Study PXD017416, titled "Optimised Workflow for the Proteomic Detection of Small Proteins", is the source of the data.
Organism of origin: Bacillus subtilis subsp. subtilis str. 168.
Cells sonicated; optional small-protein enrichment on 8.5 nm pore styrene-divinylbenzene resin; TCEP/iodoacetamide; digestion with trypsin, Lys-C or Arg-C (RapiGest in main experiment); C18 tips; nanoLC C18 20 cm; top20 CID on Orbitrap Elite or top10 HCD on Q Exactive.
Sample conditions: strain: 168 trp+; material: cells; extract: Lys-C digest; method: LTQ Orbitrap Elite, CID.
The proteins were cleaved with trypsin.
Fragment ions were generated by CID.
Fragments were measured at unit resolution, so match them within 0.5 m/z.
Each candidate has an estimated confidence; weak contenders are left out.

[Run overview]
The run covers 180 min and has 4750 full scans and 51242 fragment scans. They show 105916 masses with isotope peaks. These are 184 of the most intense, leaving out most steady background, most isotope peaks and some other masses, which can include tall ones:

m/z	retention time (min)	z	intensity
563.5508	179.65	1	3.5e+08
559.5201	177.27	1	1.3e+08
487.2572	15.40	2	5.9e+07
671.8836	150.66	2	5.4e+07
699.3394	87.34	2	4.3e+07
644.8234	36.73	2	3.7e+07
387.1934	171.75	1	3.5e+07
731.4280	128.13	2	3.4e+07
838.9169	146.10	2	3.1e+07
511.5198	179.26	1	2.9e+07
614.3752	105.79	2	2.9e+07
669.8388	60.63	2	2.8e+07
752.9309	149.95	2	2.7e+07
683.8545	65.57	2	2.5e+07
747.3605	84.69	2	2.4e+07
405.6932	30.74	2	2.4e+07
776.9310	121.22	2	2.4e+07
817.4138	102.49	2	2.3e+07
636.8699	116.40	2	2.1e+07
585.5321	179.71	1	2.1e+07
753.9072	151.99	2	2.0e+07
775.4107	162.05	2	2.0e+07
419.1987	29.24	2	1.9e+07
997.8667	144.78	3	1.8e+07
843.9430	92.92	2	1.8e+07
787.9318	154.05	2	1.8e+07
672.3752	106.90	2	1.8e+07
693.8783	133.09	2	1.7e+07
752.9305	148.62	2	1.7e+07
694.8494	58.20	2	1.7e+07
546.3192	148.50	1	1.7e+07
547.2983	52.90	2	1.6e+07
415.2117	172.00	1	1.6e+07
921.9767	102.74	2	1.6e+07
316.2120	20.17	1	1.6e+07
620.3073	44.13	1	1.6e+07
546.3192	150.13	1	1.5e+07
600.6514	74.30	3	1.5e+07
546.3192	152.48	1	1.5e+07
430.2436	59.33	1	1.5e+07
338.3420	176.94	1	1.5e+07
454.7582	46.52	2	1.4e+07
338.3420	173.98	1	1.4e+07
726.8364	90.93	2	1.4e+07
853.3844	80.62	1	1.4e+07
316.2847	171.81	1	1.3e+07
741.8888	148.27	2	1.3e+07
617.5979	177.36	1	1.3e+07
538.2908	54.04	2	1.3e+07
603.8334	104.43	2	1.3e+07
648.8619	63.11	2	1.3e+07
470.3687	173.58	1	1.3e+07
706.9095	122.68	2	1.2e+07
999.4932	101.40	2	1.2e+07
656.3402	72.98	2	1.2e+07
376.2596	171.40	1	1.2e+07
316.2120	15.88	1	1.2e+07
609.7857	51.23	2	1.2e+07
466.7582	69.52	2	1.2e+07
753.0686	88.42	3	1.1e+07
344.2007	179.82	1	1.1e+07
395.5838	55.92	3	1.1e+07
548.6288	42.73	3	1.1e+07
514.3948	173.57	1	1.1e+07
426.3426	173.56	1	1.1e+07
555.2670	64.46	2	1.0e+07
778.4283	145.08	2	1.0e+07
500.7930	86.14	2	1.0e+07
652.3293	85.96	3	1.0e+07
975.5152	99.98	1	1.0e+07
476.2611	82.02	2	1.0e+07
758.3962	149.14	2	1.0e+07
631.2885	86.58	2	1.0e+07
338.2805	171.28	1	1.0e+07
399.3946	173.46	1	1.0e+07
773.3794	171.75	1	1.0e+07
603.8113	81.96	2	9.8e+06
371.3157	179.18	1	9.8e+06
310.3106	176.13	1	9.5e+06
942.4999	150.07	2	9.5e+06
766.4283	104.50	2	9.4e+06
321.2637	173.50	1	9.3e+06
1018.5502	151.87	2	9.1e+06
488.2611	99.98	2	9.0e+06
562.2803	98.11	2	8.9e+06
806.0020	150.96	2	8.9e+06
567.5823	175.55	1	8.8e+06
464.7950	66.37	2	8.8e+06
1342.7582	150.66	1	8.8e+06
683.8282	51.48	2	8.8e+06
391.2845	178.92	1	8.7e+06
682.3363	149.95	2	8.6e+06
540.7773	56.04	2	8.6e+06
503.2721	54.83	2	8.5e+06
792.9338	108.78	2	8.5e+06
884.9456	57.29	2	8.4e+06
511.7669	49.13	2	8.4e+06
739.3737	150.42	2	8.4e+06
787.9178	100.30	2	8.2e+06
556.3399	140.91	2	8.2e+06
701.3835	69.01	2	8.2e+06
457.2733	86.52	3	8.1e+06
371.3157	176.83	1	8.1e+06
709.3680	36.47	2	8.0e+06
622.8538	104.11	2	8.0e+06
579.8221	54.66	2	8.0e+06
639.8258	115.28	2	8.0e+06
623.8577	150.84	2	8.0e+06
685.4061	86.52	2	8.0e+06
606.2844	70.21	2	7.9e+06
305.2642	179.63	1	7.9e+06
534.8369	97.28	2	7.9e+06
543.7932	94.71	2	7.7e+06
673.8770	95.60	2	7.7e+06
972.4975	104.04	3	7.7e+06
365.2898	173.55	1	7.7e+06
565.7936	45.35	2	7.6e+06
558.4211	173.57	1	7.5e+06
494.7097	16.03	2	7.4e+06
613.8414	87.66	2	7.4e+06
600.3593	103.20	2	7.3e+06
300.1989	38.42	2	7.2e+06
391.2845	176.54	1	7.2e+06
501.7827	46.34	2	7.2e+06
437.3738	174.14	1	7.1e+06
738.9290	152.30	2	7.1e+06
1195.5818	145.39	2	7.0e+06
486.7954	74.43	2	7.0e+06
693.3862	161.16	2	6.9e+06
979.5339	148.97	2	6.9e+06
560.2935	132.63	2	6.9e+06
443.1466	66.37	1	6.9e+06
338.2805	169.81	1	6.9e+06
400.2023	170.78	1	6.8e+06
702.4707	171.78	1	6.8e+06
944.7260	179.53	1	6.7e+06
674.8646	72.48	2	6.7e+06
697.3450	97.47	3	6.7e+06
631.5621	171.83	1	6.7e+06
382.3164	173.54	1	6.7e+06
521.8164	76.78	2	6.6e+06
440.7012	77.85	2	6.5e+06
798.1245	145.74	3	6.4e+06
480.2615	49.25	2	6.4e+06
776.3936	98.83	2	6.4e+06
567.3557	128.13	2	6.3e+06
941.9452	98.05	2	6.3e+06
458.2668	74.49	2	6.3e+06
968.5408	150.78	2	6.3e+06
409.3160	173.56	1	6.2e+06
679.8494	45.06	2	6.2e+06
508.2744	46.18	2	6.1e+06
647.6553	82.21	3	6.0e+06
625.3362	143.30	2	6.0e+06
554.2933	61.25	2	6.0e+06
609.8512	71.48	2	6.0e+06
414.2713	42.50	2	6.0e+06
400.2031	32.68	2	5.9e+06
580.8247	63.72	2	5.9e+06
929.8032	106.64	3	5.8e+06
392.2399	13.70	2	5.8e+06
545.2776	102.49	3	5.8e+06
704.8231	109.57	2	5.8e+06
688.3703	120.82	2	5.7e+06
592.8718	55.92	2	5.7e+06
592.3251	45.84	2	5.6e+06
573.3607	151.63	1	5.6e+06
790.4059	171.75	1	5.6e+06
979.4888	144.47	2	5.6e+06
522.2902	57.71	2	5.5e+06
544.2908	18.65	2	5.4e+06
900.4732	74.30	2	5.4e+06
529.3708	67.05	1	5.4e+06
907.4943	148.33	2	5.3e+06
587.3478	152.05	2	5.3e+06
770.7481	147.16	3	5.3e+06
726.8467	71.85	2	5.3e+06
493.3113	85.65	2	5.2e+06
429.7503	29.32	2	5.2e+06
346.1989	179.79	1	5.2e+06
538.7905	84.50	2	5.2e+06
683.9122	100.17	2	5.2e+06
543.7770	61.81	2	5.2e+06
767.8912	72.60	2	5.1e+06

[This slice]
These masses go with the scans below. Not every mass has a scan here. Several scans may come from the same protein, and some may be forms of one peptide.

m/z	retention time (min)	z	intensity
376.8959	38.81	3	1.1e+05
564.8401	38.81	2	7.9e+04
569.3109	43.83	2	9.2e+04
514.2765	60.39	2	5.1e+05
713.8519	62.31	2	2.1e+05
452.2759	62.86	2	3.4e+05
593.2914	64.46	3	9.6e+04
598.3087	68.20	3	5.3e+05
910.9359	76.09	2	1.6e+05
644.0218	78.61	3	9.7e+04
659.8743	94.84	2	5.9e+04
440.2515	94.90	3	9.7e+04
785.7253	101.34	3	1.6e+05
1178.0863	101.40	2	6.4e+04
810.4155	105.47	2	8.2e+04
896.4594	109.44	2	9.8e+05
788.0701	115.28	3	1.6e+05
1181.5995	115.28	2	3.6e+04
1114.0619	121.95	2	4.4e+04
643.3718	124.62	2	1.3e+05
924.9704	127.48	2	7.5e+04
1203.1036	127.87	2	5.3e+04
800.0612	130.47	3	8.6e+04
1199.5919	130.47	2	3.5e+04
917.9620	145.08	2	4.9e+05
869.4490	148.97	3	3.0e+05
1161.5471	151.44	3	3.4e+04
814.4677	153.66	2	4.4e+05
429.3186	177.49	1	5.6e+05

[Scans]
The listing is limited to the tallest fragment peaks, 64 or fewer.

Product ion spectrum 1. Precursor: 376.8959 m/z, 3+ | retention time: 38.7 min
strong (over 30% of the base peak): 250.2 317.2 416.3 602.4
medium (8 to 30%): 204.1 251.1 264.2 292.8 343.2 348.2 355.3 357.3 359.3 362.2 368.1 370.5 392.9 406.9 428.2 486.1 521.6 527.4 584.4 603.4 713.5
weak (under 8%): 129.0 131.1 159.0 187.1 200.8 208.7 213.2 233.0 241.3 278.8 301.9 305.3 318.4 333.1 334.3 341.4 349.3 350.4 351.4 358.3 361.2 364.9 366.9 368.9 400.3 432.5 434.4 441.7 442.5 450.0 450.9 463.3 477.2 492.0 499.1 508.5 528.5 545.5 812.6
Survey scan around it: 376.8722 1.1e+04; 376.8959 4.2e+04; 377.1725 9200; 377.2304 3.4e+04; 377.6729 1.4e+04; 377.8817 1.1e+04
What it could be:
* SARIVGEVIGK	99%
From: DNA gyrase subunit A (gyrA, P05653)
Peak identities: a(2) 131.1, b(2) 159.0, y(2)-NH3 187.1, y(2) 204.1, b(5) 2+ or y(5)-H2O 2+ 264.2, b(6) 2+ or y(6)-H2O 2+ 292.8, y(6) 2+ 301.9, y(3) 317.2, b(7)-H2O 2+ or y(10) 3+ 348.2, y(7) 2+ 351.4, b(7) 2+ 357.3, b(8) 2+ 406.9, y(4) 416.3, b(4) 428.2, b(9) 2+ 463.3, y(9) 2+ 486.1, b(10) 2+ 492.0, y(10) 2+ 521.6, b(5) 527.4, b(5) isotope 528.5, y(5) 545.5, b(6) 584.4, y(6) 602.4, y(6) isotope 603.4, b(7) 713.5, b(8) 812.6

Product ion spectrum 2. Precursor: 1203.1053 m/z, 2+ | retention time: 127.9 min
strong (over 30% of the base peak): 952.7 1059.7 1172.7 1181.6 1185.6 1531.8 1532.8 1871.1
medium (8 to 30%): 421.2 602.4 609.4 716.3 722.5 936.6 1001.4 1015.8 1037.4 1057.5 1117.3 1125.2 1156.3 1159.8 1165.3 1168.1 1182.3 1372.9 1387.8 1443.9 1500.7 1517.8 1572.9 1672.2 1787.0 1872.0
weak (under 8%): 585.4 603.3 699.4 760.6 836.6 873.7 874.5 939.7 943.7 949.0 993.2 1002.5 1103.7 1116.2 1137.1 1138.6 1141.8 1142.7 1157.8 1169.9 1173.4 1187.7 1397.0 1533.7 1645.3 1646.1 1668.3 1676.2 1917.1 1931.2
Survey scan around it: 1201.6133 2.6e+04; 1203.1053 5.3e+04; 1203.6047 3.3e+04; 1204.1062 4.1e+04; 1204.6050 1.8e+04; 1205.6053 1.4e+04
What it could be:
* (carb)-EDVDTMVEAGASRIGASAGVSIVK	85%
* another sequence or form	15%
From: Deoxyribose-phosphate aldolase (deoC, P39121)
Peak identities: y(6) 602.4, b(6)-H2O 716.3, y(16) 2+ 722.5, y(8) 760.6, y(18) 2+ 836.6, y(20)-H2O 2+ 943.7, y(20) 2+ 952.7, y(21)-H2O 2+ or y(11) 1001.4, y(22) 2+ 1059.7, y(23) 2+ 1117.3, y(12) 1157.8, y(15) 1372.9, b(13)-NH3 1387.8, y(16) 1443.9, b(14)-NH3 1500.7, b(14) 1517.8, y(17) 1572.9, b(16) 1646.1, y(18) 1672.2, b(18)-NH3 1787.0

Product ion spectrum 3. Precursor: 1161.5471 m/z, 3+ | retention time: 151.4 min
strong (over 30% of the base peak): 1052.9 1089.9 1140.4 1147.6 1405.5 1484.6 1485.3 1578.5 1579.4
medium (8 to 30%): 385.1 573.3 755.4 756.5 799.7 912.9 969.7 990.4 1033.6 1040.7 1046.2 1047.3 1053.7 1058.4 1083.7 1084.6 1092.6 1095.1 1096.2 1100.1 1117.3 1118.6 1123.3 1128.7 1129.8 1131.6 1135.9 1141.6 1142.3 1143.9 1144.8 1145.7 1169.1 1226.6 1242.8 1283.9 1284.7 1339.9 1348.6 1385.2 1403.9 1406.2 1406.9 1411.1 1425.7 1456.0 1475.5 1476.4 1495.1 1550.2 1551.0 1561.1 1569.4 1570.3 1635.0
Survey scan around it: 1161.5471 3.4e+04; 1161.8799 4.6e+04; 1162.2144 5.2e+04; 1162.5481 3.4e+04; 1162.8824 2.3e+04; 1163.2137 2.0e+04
What it could be:
* (carb)-GVQGMGTNEDDFVEHLISTSTHDTILFFSNK	85%
* another sequence or form	15%
From: DNA gyrase subunit A (gyrA, P05653)
Peak identities: b(4) 385.1, b(6) 573.3, y(6) 755.4, y(16) 2+ 912.9, y(8) 969.7, y(27) 3+ 1033.6, y(28) 3+ 1052.9, y(9) 1084.6, y(19) 2+ 1095.1, b(21) 2+ 1131.6, b(11) 1147.6, y(20) 2+ 1169.1, y(22) 2+ 1283.9, y(23) 2+ 1348.6, y(24) 2+ 1405.5, y(25) 2+ 1456.0, y(26) 2+ 1484.6, b(27) 2+ 1495.1, y(27) 2+ 1550.2, y(28) 2+ 1578.5

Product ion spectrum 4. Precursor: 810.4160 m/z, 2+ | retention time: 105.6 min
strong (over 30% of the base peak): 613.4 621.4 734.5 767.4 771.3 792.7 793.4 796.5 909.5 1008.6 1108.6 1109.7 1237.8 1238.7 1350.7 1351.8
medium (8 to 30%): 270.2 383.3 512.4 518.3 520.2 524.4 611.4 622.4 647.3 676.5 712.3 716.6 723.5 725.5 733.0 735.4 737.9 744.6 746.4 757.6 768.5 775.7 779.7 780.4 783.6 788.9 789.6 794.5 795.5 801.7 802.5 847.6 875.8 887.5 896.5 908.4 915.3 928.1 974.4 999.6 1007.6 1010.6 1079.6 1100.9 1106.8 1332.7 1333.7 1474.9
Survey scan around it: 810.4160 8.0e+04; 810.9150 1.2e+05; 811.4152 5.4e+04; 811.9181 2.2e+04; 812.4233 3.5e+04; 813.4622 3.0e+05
What it could be:
* (cam)-VIIETC(cam)LLTDEEK	70%
* another sequence or form	30%
From: Deoxyribose-phosphate aldolase (deoC, P39121), if the peptide is right
Peak identities: b(2) 270.2, b(3) 383.3, b(4) 512.4, y(4) 520.2, b(5) 613.4, y(5) 621.4, y(5) isotope 622.4, y(6) 734.5, precursor-H2O 2+ 801.7, y(7) 847.6, b(8) 999.6, y(8) 1007.6, y(9) 1108.6, y(10) 1237.8, y(11)-H2O 1332.7, y(11) 1350.7, y(11) isotope 1351.8

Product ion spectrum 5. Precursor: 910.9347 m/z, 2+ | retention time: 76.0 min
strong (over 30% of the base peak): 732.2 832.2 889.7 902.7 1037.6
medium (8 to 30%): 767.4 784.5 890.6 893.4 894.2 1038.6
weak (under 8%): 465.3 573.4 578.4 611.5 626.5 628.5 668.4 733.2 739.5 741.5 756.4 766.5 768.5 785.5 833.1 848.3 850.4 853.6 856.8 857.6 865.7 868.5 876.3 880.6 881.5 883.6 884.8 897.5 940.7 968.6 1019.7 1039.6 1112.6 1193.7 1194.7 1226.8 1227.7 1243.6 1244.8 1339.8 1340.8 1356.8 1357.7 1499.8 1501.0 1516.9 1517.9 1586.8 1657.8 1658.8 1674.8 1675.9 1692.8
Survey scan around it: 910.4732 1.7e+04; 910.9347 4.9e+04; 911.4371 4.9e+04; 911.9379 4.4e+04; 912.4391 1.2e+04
What it could be:
* (carb)-DAELRGVPSSGMIC(cam)SAK	85%
* another sequence or form	15%
From: Putative tRNA-binding protein YtpR (ytpR, O34943)
Peak identities: y(4) 465.3, y(5) 578.4, b(5)-NH3 611.5, b(5) 628.5, b(6)-NH3 668.4, y(14) 2+ 732.2, a(7) 756.4, b(7)-NH3 767.4, b(7)-NH3 isotope 768.5, b(7) 784.5, b(7) isotope 785.5, y(16) 2+ 832.2, b(8) 881.5, b(9) 968.6, y(10) 1037.6, b(11) 1112.6, y(12) 1193.7, y(12) isotope 1194.7, b(12)-NH3 1226.8, b(12)-NH3 isotope 1227.7, b(12) 1243.6, b(12) isotope 1244.8, b(13)-NH3 1339.8, b(13)-NH3 isotope 1340.8, b(13) 1356.8, b(13) isotope 1357.7, b(14)-NH3 1499.8, b(14) 1516.9, b(14) isotope 1517.9, b(15)-NH3 1586.8, b(16)-NH3 1657.8, b(16)-NH3 isotope 1658.8, b(16) 1674.8

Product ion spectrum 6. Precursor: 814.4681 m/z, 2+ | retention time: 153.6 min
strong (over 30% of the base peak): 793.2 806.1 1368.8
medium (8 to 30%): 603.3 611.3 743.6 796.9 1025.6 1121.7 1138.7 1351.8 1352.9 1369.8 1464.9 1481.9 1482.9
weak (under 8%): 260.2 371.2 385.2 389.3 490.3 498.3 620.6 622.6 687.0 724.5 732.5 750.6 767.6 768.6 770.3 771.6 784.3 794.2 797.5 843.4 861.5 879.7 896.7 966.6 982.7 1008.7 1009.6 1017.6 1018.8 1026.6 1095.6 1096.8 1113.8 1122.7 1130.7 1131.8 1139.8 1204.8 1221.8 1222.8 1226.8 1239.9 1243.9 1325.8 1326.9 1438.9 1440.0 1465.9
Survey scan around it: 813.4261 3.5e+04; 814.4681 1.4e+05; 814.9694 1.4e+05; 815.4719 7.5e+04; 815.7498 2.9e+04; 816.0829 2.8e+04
What it could be:
* (carb)-VLEIIREELTEIK	90%
From: DNA gyrase subunit A (gyrA, P05653)
Peak identities: y(2) 260.2, y(3)-H2O 371.2, b(3) 385.2, y(3) 389.3, y(4) 490.3, b(4) 498.3, y(5) 603.3, b(5) 611.3, y(10) 2+ 622.6, y(11) 2+ 687.0, y(6) 732.5, y(12) 2+ 743.6, b(6)-NH3 750.6, b(6) 767.6, b(6) isotope 768.6, y(7) 861.5, b(7)-NH3 879.7, b(7) 896.7, b(8)-NH3 1008.7, b(8)-NH3 isotope 1009.6, y(8) 1017.6, b(8) 1025.6, b(8) isotope 1026.6, y(9)-NH3 1113.8, b(9)-NH3 1121.7, b(9)-NH3 isotope 1122.7, y(9) 1130.7, y(9) isotope 1131.8, b(9) 1138.7, b(9) isotope 1139.8, b(10)-H2O 1221.8, b(10)-NH3 1222.8, y(10)-NH3 1226.8, b(10) 1239.9, y(10) 1243.9, b(11)-NH3 1351.8, b(11)-NH3 isotope 1352.9, b(11) 1368.8, b(11) isotope 1369.8, b(12)-NH3 1464.9, b(12)-NH3 isotope 1465.9, b(12) 1481.9, b(12) isotope 1482.9

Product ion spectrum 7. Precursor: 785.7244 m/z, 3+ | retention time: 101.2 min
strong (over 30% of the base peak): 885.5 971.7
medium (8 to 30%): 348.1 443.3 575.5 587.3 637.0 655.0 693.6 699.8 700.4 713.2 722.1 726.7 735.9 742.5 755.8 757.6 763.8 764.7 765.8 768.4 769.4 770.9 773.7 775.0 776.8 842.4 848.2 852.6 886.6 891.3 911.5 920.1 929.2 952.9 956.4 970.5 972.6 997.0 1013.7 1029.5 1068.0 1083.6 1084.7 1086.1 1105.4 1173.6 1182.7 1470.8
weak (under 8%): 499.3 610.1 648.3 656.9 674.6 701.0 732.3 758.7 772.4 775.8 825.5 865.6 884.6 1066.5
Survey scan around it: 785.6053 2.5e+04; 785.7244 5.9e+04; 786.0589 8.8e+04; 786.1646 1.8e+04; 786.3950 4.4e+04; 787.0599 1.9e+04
What it could be:
* VNVGEETLQIVC(cam)GAPNVDQGQK	90%
From: Putative tRNA-binding protein YtpR (ytpR, O34943)
Peak identities: y(8) 2+ or y(4)-NH3 443.3, b(5) 499.3, y(5) 575.5, y(11) 2+ 587.3, y(12) 2+ 637.0, y(6) 674.6, y(13) 2+ 693.6, b(13) 2+ 700.4, b(14) 2+ 735.9, y(14) 2+ 757.6, b(8)-NH3 825.5, b(8) 842.4, y(8) 885.5, y(8) isotope 886.6, b(17) 2+ 891.3, y(17)-H2O 2+ 920.1, y(17) 2+ 929.2, b(9) 970.5, b(10)-NH3 1066.5, b(10) 1083.6, b(10) isotope 1084.7, b(21) 2+ 1105.4, y(11) 1173.6, b(11) 1182.7, b(14) 1470.8

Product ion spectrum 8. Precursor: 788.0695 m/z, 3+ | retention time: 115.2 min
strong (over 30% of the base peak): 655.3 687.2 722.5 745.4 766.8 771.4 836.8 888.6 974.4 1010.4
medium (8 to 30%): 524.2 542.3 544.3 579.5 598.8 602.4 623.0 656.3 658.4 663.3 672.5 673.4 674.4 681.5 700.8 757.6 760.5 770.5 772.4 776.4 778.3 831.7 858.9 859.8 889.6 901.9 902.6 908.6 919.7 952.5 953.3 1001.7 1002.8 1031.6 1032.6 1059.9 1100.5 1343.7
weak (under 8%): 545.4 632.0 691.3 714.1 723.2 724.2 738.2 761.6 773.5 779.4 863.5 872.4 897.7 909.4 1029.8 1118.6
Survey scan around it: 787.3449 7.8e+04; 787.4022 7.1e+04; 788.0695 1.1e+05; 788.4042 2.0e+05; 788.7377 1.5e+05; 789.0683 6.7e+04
Compared with scan 2, the neutral mass is about 43.01 Da lighter. The peaks in common include scan 2's y(6), y(8), y(16) 2+, y(18) 2+, y(20) 2+ and y(22) 2+.
What it could be:
* EDVDTMVEAGASRIGASAGVSIVK	99%
From: Deoxyribose-phosphate aldolase (deoC, P39121)
Peak identities: b(5)-H2O 542.3, y(12) 2+ 579.5, y(6) 602.4, y(13) 2+ 623.0, y(14) 2+ 658.4, b(13)-H2O 2+ 672.5, y(7) 673.4, y(7) isotope 674.4, b(13) 2+ 681.5, y(15) 2+ 687.2, b(6) 691.3, y(16) 2+ 722.5, b(14) 2+ 738.2, y(23) 3+ 745.4, b(15)-H2O 2+ 757.6, y(8) 760.5, y(8) isotope 761.6, b(15) 2+ 766.8, y(9) 831.7, y(18) 2+ 836.8, y(10) 888.6, y(10) isotope 889.6, y(19) 2+ 901.9, y(20) 2+ 952.5, y(11) 1001.7, y(21) 2+ 1010.4, y(22) 2+ 1059.9, b(11)-H2O 1100.5, b(11) 1118.6

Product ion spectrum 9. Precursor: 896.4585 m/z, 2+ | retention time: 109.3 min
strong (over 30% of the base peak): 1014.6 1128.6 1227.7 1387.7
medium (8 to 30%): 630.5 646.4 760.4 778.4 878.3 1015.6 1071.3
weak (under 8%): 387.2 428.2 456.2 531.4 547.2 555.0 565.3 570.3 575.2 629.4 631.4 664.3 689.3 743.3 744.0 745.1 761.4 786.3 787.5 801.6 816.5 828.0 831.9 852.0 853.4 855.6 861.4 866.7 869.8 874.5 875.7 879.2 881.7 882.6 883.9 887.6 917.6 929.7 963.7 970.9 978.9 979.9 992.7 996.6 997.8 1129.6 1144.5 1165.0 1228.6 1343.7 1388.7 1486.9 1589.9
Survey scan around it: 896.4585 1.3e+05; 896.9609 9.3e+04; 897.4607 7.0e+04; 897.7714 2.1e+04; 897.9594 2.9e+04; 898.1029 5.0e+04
What it could be:
* FASVC(cam)VNPTWVELAAK	99%
From: Deoxyribose-phosphate aldolase (deoC, P39121)
Peak identities: b(4)-H2O 387.2, y(5) 531.4, b(5)-H2O 547.2, b(5) 565.3, y(6) 630.5, y(6) isotope 631.4, b(6)-H2O 646.4, b(6) 664.3, y(13) 2+ 744.0, b(7)-H2O 760.4, b(7) 778.4, y(14) 2+ 787.5, y(7) 816.5, precursor-H2O 2+ 887.6, y(8) 917.6, y(9)-H2O 996.6, y(9)-H2O isotope 997.8, y(9) 1014.6, y(9) isotope 1015.6, y(10) 1128.6, y(10) isotope 1129.6, b(10)-H2O 1144.5, y(11) 1227.7, y(11) isotope 1228.6, y(12) 1387.7, y(12) isotope 1388.7, y(13) 1486.9

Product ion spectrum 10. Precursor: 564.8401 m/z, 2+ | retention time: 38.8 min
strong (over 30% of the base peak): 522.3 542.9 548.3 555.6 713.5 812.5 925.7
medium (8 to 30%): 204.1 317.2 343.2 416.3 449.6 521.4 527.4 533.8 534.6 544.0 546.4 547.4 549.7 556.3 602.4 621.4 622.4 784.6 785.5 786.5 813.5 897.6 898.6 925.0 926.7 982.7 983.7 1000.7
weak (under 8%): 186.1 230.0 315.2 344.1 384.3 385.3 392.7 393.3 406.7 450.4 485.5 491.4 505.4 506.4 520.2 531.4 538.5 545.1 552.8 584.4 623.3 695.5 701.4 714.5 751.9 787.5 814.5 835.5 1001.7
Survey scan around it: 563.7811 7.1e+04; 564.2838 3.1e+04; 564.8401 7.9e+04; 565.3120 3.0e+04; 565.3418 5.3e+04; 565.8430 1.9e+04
Same neutral mass as scan 1, in a different charge state and at about the same time. The peaks in common include that scan's b(5), b(7), b(8), y(2), y(3), y(4), y(6) and y(10) 2+.
What it could be:
* SARIVGEVIGK	99%
From: DNA gyrase subunit A (gyrA, P05653)
Peak identities: y(2)-H2O 186.1, y(2) 204.1, b(3) 315.2, y(3) 317.2, y(4) 416.3, y(10) 2+ 521.4, b(5) 527.4, precursor-H2O 2+ 555.6, y(6) 602.4, b(7)-H2O 695.5, y(7) 701.4, b(7) 713.5, b(7) isotope 714.5, b(8) 812.5, b(8) isotope 813.5, a(9) 897.6, b(9) 925.7, b(9) isotope 926.7, b(10) 982.7, b(10) isotope 983.7

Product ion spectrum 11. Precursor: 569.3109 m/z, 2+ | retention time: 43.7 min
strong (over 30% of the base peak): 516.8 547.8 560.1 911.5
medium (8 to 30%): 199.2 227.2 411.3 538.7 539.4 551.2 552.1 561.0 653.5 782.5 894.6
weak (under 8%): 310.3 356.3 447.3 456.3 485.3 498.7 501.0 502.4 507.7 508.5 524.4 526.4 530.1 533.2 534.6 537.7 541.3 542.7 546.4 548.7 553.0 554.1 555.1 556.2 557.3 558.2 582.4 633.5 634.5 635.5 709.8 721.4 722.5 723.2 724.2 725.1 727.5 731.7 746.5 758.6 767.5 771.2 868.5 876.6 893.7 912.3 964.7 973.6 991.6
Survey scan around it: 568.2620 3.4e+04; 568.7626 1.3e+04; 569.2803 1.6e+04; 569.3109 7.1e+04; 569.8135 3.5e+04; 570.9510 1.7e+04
What it could be:
* LIEEAK(carb)TYK	90%
From: Deoxyribose-phosphate aldolase (deoC, P39121)
Peak identities: a(2) 199.2, b(2) 227.2, y(2) 310.3, b(3) 356.3, y(3) 411.3, y(7) 2+ 456.3, b(4) 485.3, precursor-H2O 2+ 560.1, y(4) 582.4, y(5)-H2O 635.5, y(5) 653.5, b(6) 727.5, y(6) 782.5, y(7)-NH3 894.6, y(7) 911.5, b(8)-H2O 973.6, b(8) 991.6

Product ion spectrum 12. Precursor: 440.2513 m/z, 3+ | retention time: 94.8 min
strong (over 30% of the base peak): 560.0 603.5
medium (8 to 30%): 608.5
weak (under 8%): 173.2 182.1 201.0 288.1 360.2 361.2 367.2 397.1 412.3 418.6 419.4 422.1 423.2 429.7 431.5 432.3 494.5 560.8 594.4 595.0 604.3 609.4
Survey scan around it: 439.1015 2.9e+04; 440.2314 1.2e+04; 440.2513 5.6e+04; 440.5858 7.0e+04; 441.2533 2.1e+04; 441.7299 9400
What it could be:
* ISMEILRDITK	99%
From: DNA gyrase subunit A (gyrA, P05653)
Peak identities: a(2) 173.2, b(2) 201.0, y(3) 361.2, b(7) 2+ 422.1, y(8) 2+ 494.5, y(9) 2+ 560.0, y(10)-H2O 2+ 594.4, y(10) 2+ 603.5

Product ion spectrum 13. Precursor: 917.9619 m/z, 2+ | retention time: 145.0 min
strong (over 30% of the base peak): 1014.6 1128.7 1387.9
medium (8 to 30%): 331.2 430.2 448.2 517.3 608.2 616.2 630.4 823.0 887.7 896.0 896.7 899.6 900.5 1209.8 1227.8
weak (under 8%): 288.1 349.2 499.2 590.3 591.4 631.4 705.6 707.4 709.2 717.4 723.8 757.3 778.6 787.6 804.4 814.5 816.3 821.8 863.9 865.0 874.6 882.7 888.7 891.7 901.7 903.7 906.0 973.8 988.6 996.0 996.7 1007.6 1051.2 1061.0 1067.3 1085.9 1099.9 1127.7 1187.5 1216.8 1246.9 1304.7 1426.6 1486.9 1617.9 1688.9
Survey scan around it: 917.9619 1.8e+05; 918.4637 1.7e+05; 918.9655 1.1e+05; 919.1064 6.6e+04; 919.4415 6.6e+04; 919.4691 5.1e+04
Against scan 9, the neutral mass is about 43.01 Da heavier. The peaks in common include that scan's y(6), y(9), y(10), y(11), y(12), y(13) and y(14) 2+. Moved by the same mass: that scan's b(5) to 608.2, b(6) to 707.4.
What it could be:
* (carb)-FASVC(cam)VNPTWVELAAK	75%
* another sequence or form	25%
From: Deoxyribose-phosphate aldolase (deoC, P39121), if the peptide is right
Peak identities: b(3)-H2O 331.2, b(3) 349.2, b(4)-H2O 430.2, b(4) 448.2, b(5)-H2O 590.3, b(5) 608.2, y(6) 630.4, y(6) isotope 631.4, b(6) 707.4, y(14) 2+ 787.6, b(7)-NH3 804.4, y(15) 2+ 823.0, y(8)-H2O 899.6, b(8)-H2O or y(8)-NH3 900.5, y(9)-H2O 996.7, y(9) 1014.6, y(10) 1128.7, b(10)-H2O 1187.5, y(11) 1227.8, b(11) 1304.7, y(12) 1387.9, y(13) 1486.9, b(14) 1617.9, b(15) 1688.9

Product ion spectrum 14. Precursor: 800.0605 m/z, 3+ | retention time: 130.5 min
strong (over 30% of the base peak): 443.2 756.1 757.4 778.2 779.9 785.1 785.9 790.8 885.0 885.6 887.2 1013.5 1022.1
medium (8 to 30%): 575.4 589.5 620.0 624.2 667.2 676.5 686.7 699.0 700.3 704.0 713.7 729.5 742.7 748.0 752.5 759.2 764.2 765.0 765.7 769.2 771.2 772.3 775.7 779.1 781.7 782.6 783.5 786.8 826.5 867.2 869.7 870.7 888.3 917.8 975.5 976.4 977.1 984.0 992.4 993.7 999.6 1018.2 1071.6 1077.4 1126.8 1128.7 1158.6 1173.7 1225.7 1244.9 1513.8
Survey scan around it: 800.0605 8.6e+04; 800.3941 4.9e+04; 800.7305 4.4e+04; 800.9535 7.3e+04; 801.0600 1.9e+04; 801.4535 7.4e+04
Compared with scan 7, this peptide measures about 43.01 Da heavier. Shared peaks include scan 7's y(5), y(8) and y(11). Shifted by that mass: scan 7's b(11) to 1225.7.
What it could be:
* (carb)-VNVGEETLQIVC(cam)GAPNVDQGQK	85%
* another sequence or form	15%
From: Putative tRNA-binding protein YtpR (ytpR, O34943)
Peak identities: y(5) 575.4, y(14) 2+ or b(14) 2+ 757.4, b(7) 772.3, y(8) 885.6, y(18) 2+ 993.7, y(10) or b(9) 1013.5, y(19) 2+ 1022.1, y(20) 2+ 1071.6, b(21) 2+ or b(10) 1126.8, y(21) 2+ 1128.7, y(11) 1173.7, b(11) 1225.7, y(14) or b(14) 1513.8

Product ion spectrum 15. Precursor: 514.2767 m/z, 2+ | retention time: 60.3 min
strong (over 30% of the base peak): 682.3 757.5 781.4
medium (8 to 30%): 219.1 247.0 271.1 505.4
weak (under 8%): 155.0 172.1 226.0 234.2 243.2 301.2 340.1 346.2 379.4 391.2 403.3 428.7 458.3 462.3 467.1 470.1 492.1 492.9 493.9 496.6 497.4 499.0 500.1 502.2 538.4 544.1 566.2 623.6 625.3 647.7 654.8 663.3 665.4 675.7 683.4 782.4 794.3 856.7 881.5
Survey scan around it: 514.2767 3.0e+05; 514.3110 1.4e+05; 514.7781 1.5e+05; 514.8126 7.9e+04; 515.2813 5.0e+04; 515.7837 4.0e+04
What it could be:
* FVVGYVESK	99%
From: Putative tRNA-binding protein YtpR (ytpR, O34943)
Peak identities: a(2) 219.1, y(2) 234.2, b(2) 247.0, b(3) 346.2, y(7) 2+ 391.2, y(4) 462.3, precursor-H2O 2+ 505.4, b(5) 566.2, y(5) 625.3, y(6) 682.3, y(6) isotope 683.4, y(7) 781.4, y(7) isotope 782.4, b(7) 794.3

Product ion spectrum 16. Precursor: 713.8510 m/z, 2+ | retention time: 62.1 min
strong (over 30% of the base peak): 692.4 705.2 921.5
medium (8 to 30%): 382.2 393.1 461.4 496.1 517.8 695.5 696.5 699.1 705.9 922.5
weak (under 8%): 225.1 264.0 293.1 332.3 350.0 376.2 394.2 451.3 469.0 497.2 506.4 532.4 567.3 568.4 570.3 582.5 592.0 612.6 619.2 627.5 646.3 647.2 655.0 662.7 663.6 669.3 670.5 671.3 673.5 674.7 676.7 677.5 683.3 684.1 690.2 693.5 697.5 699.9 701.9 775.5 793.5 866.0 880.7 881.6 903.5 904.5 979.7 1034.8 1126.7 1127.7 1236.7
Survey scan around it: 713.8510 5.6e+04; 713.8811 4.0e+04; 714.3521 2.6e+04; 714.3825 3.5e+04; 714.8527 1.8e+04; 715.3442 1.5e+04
What it could be:
* (carb)-GYEIPEYGRTAK	85%
* another sequence or form	15%
From: DNA gyrase subunit A (gyrA, P05653)
Peak identities: b(2) 264.0, b(3) 393.1, b(3) isotope 394.2, y(8) 2+ 461.4, b(4) 506.4, y(9) 2+ 517.8, y(5) 532.4, y(6) 695.5, precursor-H2O 2+ 705.2, y(8)-H2O 903.5, y(8) 921.5, y(8) isotope 922.5

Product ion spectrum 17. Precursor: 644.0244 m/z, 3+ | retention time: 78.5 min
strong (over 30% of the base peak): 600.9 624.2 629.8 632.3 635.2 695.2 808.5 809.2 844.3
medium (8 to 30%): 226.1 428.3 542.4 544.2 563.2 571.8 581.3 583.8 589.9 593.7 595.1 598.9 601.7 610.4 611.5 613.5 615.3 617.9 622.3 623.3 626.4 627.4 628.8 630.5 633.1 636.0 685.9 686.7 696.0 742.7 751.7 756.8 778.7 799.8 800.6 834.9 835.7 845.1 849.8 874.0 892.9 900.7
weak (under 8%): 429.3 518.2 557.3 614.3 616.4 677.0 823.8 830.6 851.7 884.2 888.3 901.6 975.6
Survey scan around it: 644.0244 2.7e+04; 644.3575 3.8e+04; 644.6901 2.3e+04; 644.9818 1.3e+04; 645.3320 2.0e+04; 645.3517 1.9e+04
What it could be:
* (carb)-SLANIIDHTALKPHTQK	80%
* another sequence or form	20%
From: Deoxyribose-phosphate aldolase (deoC, P39121), if the peptide is right
Peak identities: b(2)-H2O 226.1, b(5) 542.4, y(15) 3+ 563.2, y(10) 2+ 581.3, y(16) 3+ 600.9, y(5) 610.4, y(5) isotope 611.5, y(12) 2+ 695.2, y(13) 2+ 751.7, y(14) 2+ 808.5, y(15) 2+ 844.3, y(7) 851.7, y(16) 2+ 900.7

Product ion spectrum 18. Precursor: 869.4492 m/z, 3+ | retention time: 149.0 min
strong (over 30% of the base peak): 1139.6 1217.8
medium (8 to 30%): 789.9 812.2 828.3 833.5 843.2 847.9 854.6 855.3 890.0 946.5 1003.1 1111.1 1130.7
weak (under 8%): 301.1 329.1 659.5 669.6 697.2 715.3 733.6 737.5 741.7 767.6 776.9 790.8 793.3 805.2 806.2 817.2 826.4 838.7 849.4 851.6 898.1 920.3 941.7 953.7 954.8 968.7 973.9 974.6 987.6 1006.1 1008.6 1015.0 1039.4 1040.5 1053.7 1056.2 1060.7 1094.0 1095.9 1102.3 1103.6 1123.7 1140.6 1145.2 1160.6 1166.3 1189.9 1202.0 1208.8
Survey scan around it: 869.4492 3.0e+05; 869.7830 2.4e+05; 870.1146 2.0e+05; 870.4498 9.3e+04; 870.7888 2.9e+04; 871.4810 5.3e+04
What it could be:
* (carb)-EGVGDTLLISLQDVTREQLGYEK	90%
From: Putative tRNA-binding protein YtpR (ytpR, O34943)
Peak identities: a(3) 301.1, b(3) 329.1, b(7) 715.3, y(6) 737.5, y(13) 2+ 789.9, y(22) 3+ 812.2, b(8) 828.3, y(14) 2+ 833.5, y(7)-NH3 849.4, y(15) 2+ 890.0, b(9) 941.7, y(16) 2+ 946.5, y(17) 2+ 1003.1, y(18) 2+ 1053.7, b(19) 2+ 1056.2, y(19) 2+ 1111.1, y(20)-H2O 2+ 1130.7, y(20) 2+ 1139.6, b(21) 2+ 1166.3, y(22) 2+ 1217.8

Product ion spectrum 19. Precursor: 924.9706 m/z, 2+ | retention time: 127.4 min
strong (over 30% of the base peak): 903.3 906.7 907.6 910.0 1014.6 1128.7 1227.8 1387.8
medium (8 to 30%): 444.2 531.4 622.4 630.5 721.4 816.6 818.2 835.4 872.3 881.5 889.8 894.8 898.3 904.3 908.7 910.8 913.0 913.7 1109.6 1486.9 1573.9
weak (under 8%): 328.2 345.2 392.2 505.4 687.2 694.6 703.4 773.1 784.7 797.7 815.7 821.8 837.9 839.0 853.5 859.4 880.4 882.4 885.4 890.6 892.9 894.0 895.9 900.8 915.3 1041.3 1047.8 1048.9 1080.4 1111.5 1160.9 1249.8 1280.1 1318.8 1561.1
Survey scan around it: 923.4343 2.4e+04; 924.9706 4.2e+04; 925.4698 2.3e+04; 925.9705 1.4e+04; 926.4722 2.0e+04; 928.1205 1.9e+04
Compared with scan 9, the neutral mass is about 57.02 Da heavier. Recurring here: scan 9's y(5), y(6), y(7), y(9), y(10), y(11), y(12) and y(13). Moved by the same mass: scan 9's b(5) to 622.4, b(6) to 721.4, b(7) to 835.4.
What it could be:
* (cam)-FASVC(cam)VNPTWVELAAK	55%
* another sequence or form	45%
From: Deoxyribose-phosphate aldolase (deoC, P39121), if the peptide is right
Peak identities: b(3)-H2O 345.2, y(5) 531.4, b(5) 622.4, y(6) 630.5, y(12) 2+ 694.6, b(6)-H2O 703.4, b(6) 721.4, y(7) 816.6, b(7) 835.4, y(9) 1014.6, y(10) 1128.7, y(11) 1227.8, b(11) 1318.8, y(12) 1387.8, y(13) 1486.9, y(14) 1573.9

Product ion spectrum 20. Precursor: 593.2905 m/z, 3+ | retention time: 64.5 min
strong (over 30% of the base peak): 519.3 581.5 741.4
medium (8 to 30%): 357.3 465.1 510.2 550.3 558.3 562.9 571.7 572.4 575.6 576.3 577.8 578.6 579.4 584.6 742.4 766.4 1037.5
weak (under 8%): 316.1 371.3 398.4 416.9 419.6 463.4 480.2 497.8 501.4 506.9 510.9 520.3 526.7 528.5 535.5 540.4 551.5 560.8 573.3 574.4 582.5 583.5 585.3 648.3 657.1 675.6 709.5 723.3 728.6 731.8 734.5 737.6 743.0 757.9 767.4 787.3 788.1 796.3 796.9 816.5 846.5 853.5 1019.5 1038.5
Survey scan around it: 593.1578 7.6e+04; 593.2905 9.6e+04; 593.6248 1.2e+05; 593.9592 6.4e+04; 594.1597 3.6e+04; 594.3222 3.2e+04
Relative to scan 5, this peptide measures about 43.01 Da lighter. The peaks in common include scan 5's y(4), y(10) and y(14) 2+. Moved by the same mass: scan 5's b(5) to 585.3, b(7) to 741.4.
What it could be:
* DAELRGVPSSGMIC(cam)SAK	99%
From: Putative tRNA-binding protein YtpR (ytpR, O34943)
Peak identities: b(3) 316.1, y(4) 465.1, b(10) 2+ 506.9, y(10) 2+ 519.3, b(11) 2+ 535.5, b(5) 585.3, y(6) 709.5, y(14) 2+ 731.8, b(7) 741.4, b(7) isotope 742.4, y(7) 766.4, y(7) isotope 767.4, b(16) 2+ 816.5, y(8) 853.5, y(10) 1037.5, y(10) isotope 1038.5

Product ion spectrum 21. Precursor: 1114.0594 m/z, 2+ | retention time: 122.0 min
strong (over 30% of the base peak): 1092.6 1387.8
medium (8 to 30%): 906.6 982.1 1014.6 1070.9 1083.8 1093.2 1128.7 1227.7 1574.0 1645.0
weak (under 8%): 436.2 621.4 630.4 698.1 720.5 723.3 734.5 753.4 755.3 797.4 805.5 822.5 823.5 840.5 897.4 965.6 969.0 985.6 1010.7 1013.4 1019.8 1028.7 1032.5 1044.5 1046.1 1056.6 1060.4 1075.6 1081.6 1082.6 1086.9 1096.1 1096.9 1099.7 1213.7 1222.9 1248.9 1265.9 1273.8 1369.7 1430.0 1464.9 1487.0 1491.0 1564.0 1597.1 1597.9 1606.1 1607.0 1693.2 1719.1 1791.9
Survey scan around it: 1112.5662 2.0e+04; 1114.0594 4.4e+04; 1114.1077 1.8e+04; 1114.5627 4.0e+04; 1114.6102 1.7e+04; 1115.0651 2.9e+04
Compared with scan 9, this peptide measures about 435.20 Da heavier. Recurring here: that scan's y(6), y(9), y(10), y(11), y(12) and y(13). Shifted by that mass: that scan's b(6) to 1099.7 (b(9) here), b(7) to 1213.7 (b(10) here).
What it could be:
* TYK(carb)FASVC(cam)VNPTWVELAAK	55%
* (carb)-TYKFASVC(cam)VNPTWVELAAK	30%
The fragments leave the site open.
From: Deoxyribose-phosphate aldolase (deoC, P39121)
Peak identities, assuming the first: y(6) 630.4, b(7)-H2O 822.5, b(7) 840.5, y(17) 2+ 982.1, y(9) 1014.6, b(9)-H2O 1081.6, b(9) 1099.7, y(10) 1128.7, b(10) 1213.7, y(11) 1227.7, y(12)-H2O 1369.7, y(12) 1387.8, y(13) 1487.0, y(14) 1574.0, b(13) 1597.9, y(15) 1645.0, y(16) 1791.9

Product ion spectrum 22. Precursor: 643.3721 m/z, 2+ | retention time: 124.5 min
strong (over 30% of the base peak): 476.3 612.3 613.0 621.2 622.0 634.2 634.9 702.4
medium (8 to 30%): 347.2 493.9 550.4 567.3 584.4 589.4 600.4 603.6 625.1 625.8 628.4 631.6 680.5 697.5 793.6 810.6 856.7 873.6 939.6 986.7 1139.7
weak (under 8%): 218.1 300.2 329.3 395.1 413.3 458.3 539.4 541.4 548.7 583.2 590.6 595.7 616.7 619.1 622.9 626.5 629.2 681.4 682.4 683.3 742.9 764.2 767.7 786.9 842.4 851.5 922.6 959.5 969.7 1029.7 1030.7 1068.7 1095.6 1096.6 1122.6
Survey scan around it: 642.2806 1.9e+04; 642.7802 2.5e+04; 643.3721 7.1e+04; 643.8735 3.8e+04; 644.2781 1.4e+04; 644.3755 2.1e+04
What it could be:
* ADILK(carb)LIEEAK	90%
From: Deoxyribose-phosphate aldolase (deoC, P39121)
Peak identities: y(2) 218.1, b(3) 300.2, y(3)-H2O 329.3, y(3) 347.2, b(4) 413.3, y(4)-H2O 458.3, y(4) 476.3, y(8) 2+ 493.9, y(9) 2+ 550.4, b(5)-NH3 567.3, b(5) 584.4, y(5) 589.4, precursor-H2O 2+ 634.2, b(6)-NH3 680.5, b(6)-NH3 isotope 681.4, b(6) 697.5, y(6) 702.4, b(7)-NH3 793.6, b(7) 810.6, y(7) 873.6, b(8)-NH3 922.6, b(8) 939.6, y(8)-NH3 969.7, y(8) 986.7, b(9) 1068.7, b(10)-NH3 1122.6, b(10) 1139.7

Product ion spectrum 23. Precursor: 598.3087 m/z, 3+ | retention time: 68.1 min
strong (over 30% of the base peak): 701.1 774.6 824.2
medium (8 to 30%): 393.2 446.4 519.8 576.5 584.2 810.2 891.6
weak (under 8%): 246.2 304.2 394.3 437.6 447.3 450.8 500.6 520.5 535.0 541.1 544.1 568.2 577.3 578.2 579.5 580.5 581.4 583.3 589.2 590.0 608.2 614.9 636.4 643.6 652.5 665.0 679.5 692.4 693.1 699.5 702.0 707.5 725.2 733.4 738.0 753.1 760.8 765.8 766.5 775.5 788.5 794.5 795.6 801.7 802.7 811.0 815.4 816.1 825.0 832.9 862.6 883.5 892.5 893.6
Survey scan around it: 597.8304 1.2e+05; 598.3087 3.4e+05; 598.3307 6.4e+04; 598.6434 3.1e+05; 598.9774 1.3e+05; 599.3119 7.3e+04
What it could be:
* (carb)-ERAC(cam)RLAVSAGADFVK	80%
* another sequence or form	20%
From: Deoxyribose-phosphate aldolase (deoC, P39121), if the peptide is right
Peak identities: y(3) 393.2, y(3) isotope 394.3, y(6) 636.4, b(13) 2+ 701.1, y(7) 707.5, b(14) 2+ 774.6, y(8) 794.5, y(8) isotope 795.6, b(15) 2+ 824.2

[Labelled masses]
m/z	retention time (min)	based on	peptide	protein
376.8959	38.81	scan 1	SARIVGEVIGK	gyrA
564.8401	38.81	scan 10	SARIVGEVIGK	gyrA
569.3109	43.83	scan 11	LIEEAK(carb)TYK	deoC
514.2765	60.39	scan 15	FVVGYVESK	ytpR
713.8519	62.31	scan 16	(carb)-GYEIPEYGRTAK	gyrA
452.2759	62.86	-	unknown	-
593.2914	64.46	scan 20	DAELRGVPSSGMIC(cam)SAK	ytpR
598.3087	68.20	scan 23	(carb)-ERAC(cam)RLAVSAGADFVK (uncertain)	deoC, if the peptide is right
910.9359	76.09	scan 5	(carb)-DAELRGVPSSGMIC(cam)SAK	ytpR
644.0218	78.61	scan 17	(carb)-SLANIIDHTALKPHTQK (uncertain)	deoC, if the peptide is right
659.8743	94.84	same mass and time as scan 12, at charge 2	ISMEILRDITK	gyrA
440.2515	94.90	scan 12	ISMEILRDITK	gyrA
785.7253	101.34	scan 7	VNVGEETLQIVC(cam)GAPNVDQGQK	ytpR
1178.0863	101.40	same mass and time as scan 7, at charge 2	VNVGEETLQIVC(cam)GAPNVDQGQK	ytpR
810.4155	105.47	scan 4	(cam)-VIIETC(cam)LLTDEEK (uncertain)	deoC, if the peptide is right
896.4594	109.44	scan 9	FASVC(cam)VNPTWVELAAK	deoC
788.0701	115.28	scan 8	EDVDTMVEAGASRIGASAGVSIVK	deoC
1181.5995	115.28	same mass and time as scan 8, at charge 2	EDVDTMVEAGASRIGASAGVSIVK	deoC
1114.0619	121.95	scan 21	TYK(carb)FASVC(cam)VNPTWVELAAK (site uncertain)	deoC
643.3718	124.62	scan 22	ADILK(carb)LIEEAK	deoC
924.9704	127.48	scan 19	(cam)-FASVC(cam)VNPTWVELAAK (uncertain)	deoC, if the peptide is right
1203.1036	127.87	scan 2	(carb)-EDVDTMVEAGASRIGASAGVSIVK	deoC
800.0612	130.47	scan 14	(carb)-VNVGEETLQIVC(cam)GAPNVDQGQK	ytpR
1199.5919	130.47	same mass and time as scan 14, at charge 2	(carb)-VNVGEETLQIVC(cam)GAPNVDQGQK	ytpR
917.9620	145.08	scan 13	(carb)-FASVC(cam)VNPTWVELAAK (uncertain)	deoC, if the peptide is right
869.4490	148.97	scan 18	(carb)-EGVGDTLLISLQDVTREQLGYEK	ytpR
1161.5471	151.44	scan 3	(carb)-GVQGMGTNEDDFVEHLISTSTHDTILFFSNK	gyrA
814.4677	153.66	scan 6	(carb)-VLEIIREELTEIK	gyrA
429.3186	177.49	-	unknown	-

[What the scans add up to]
- Scans 1, 3, 6, 10, 12 and 16: 5 peptides of DNA gyrase subunit A (gyrA, P05653). These scans cover residues 67-77, 131-141, 464-476, 533-563 and 571-582 of its 821 residues.
- Scans 2, 8, 9, 11, 21 and 22: 5 peptides of Deoxyribose-phosphate aldolase (deoC, P39121). These scans cover residues 19-48 and 190-213 of its 223 residues. Scans 4, 13, 17, 19 and 23 may belong here too.
- Scans 5, 7, 14, 15, 18 and 20: 4 peptides of Putative tRNA-binding protein YtpR (ytpR, O34943). These scans cover residues 8-30, 96-104, 118-139 and 157-173 of its 201 residues.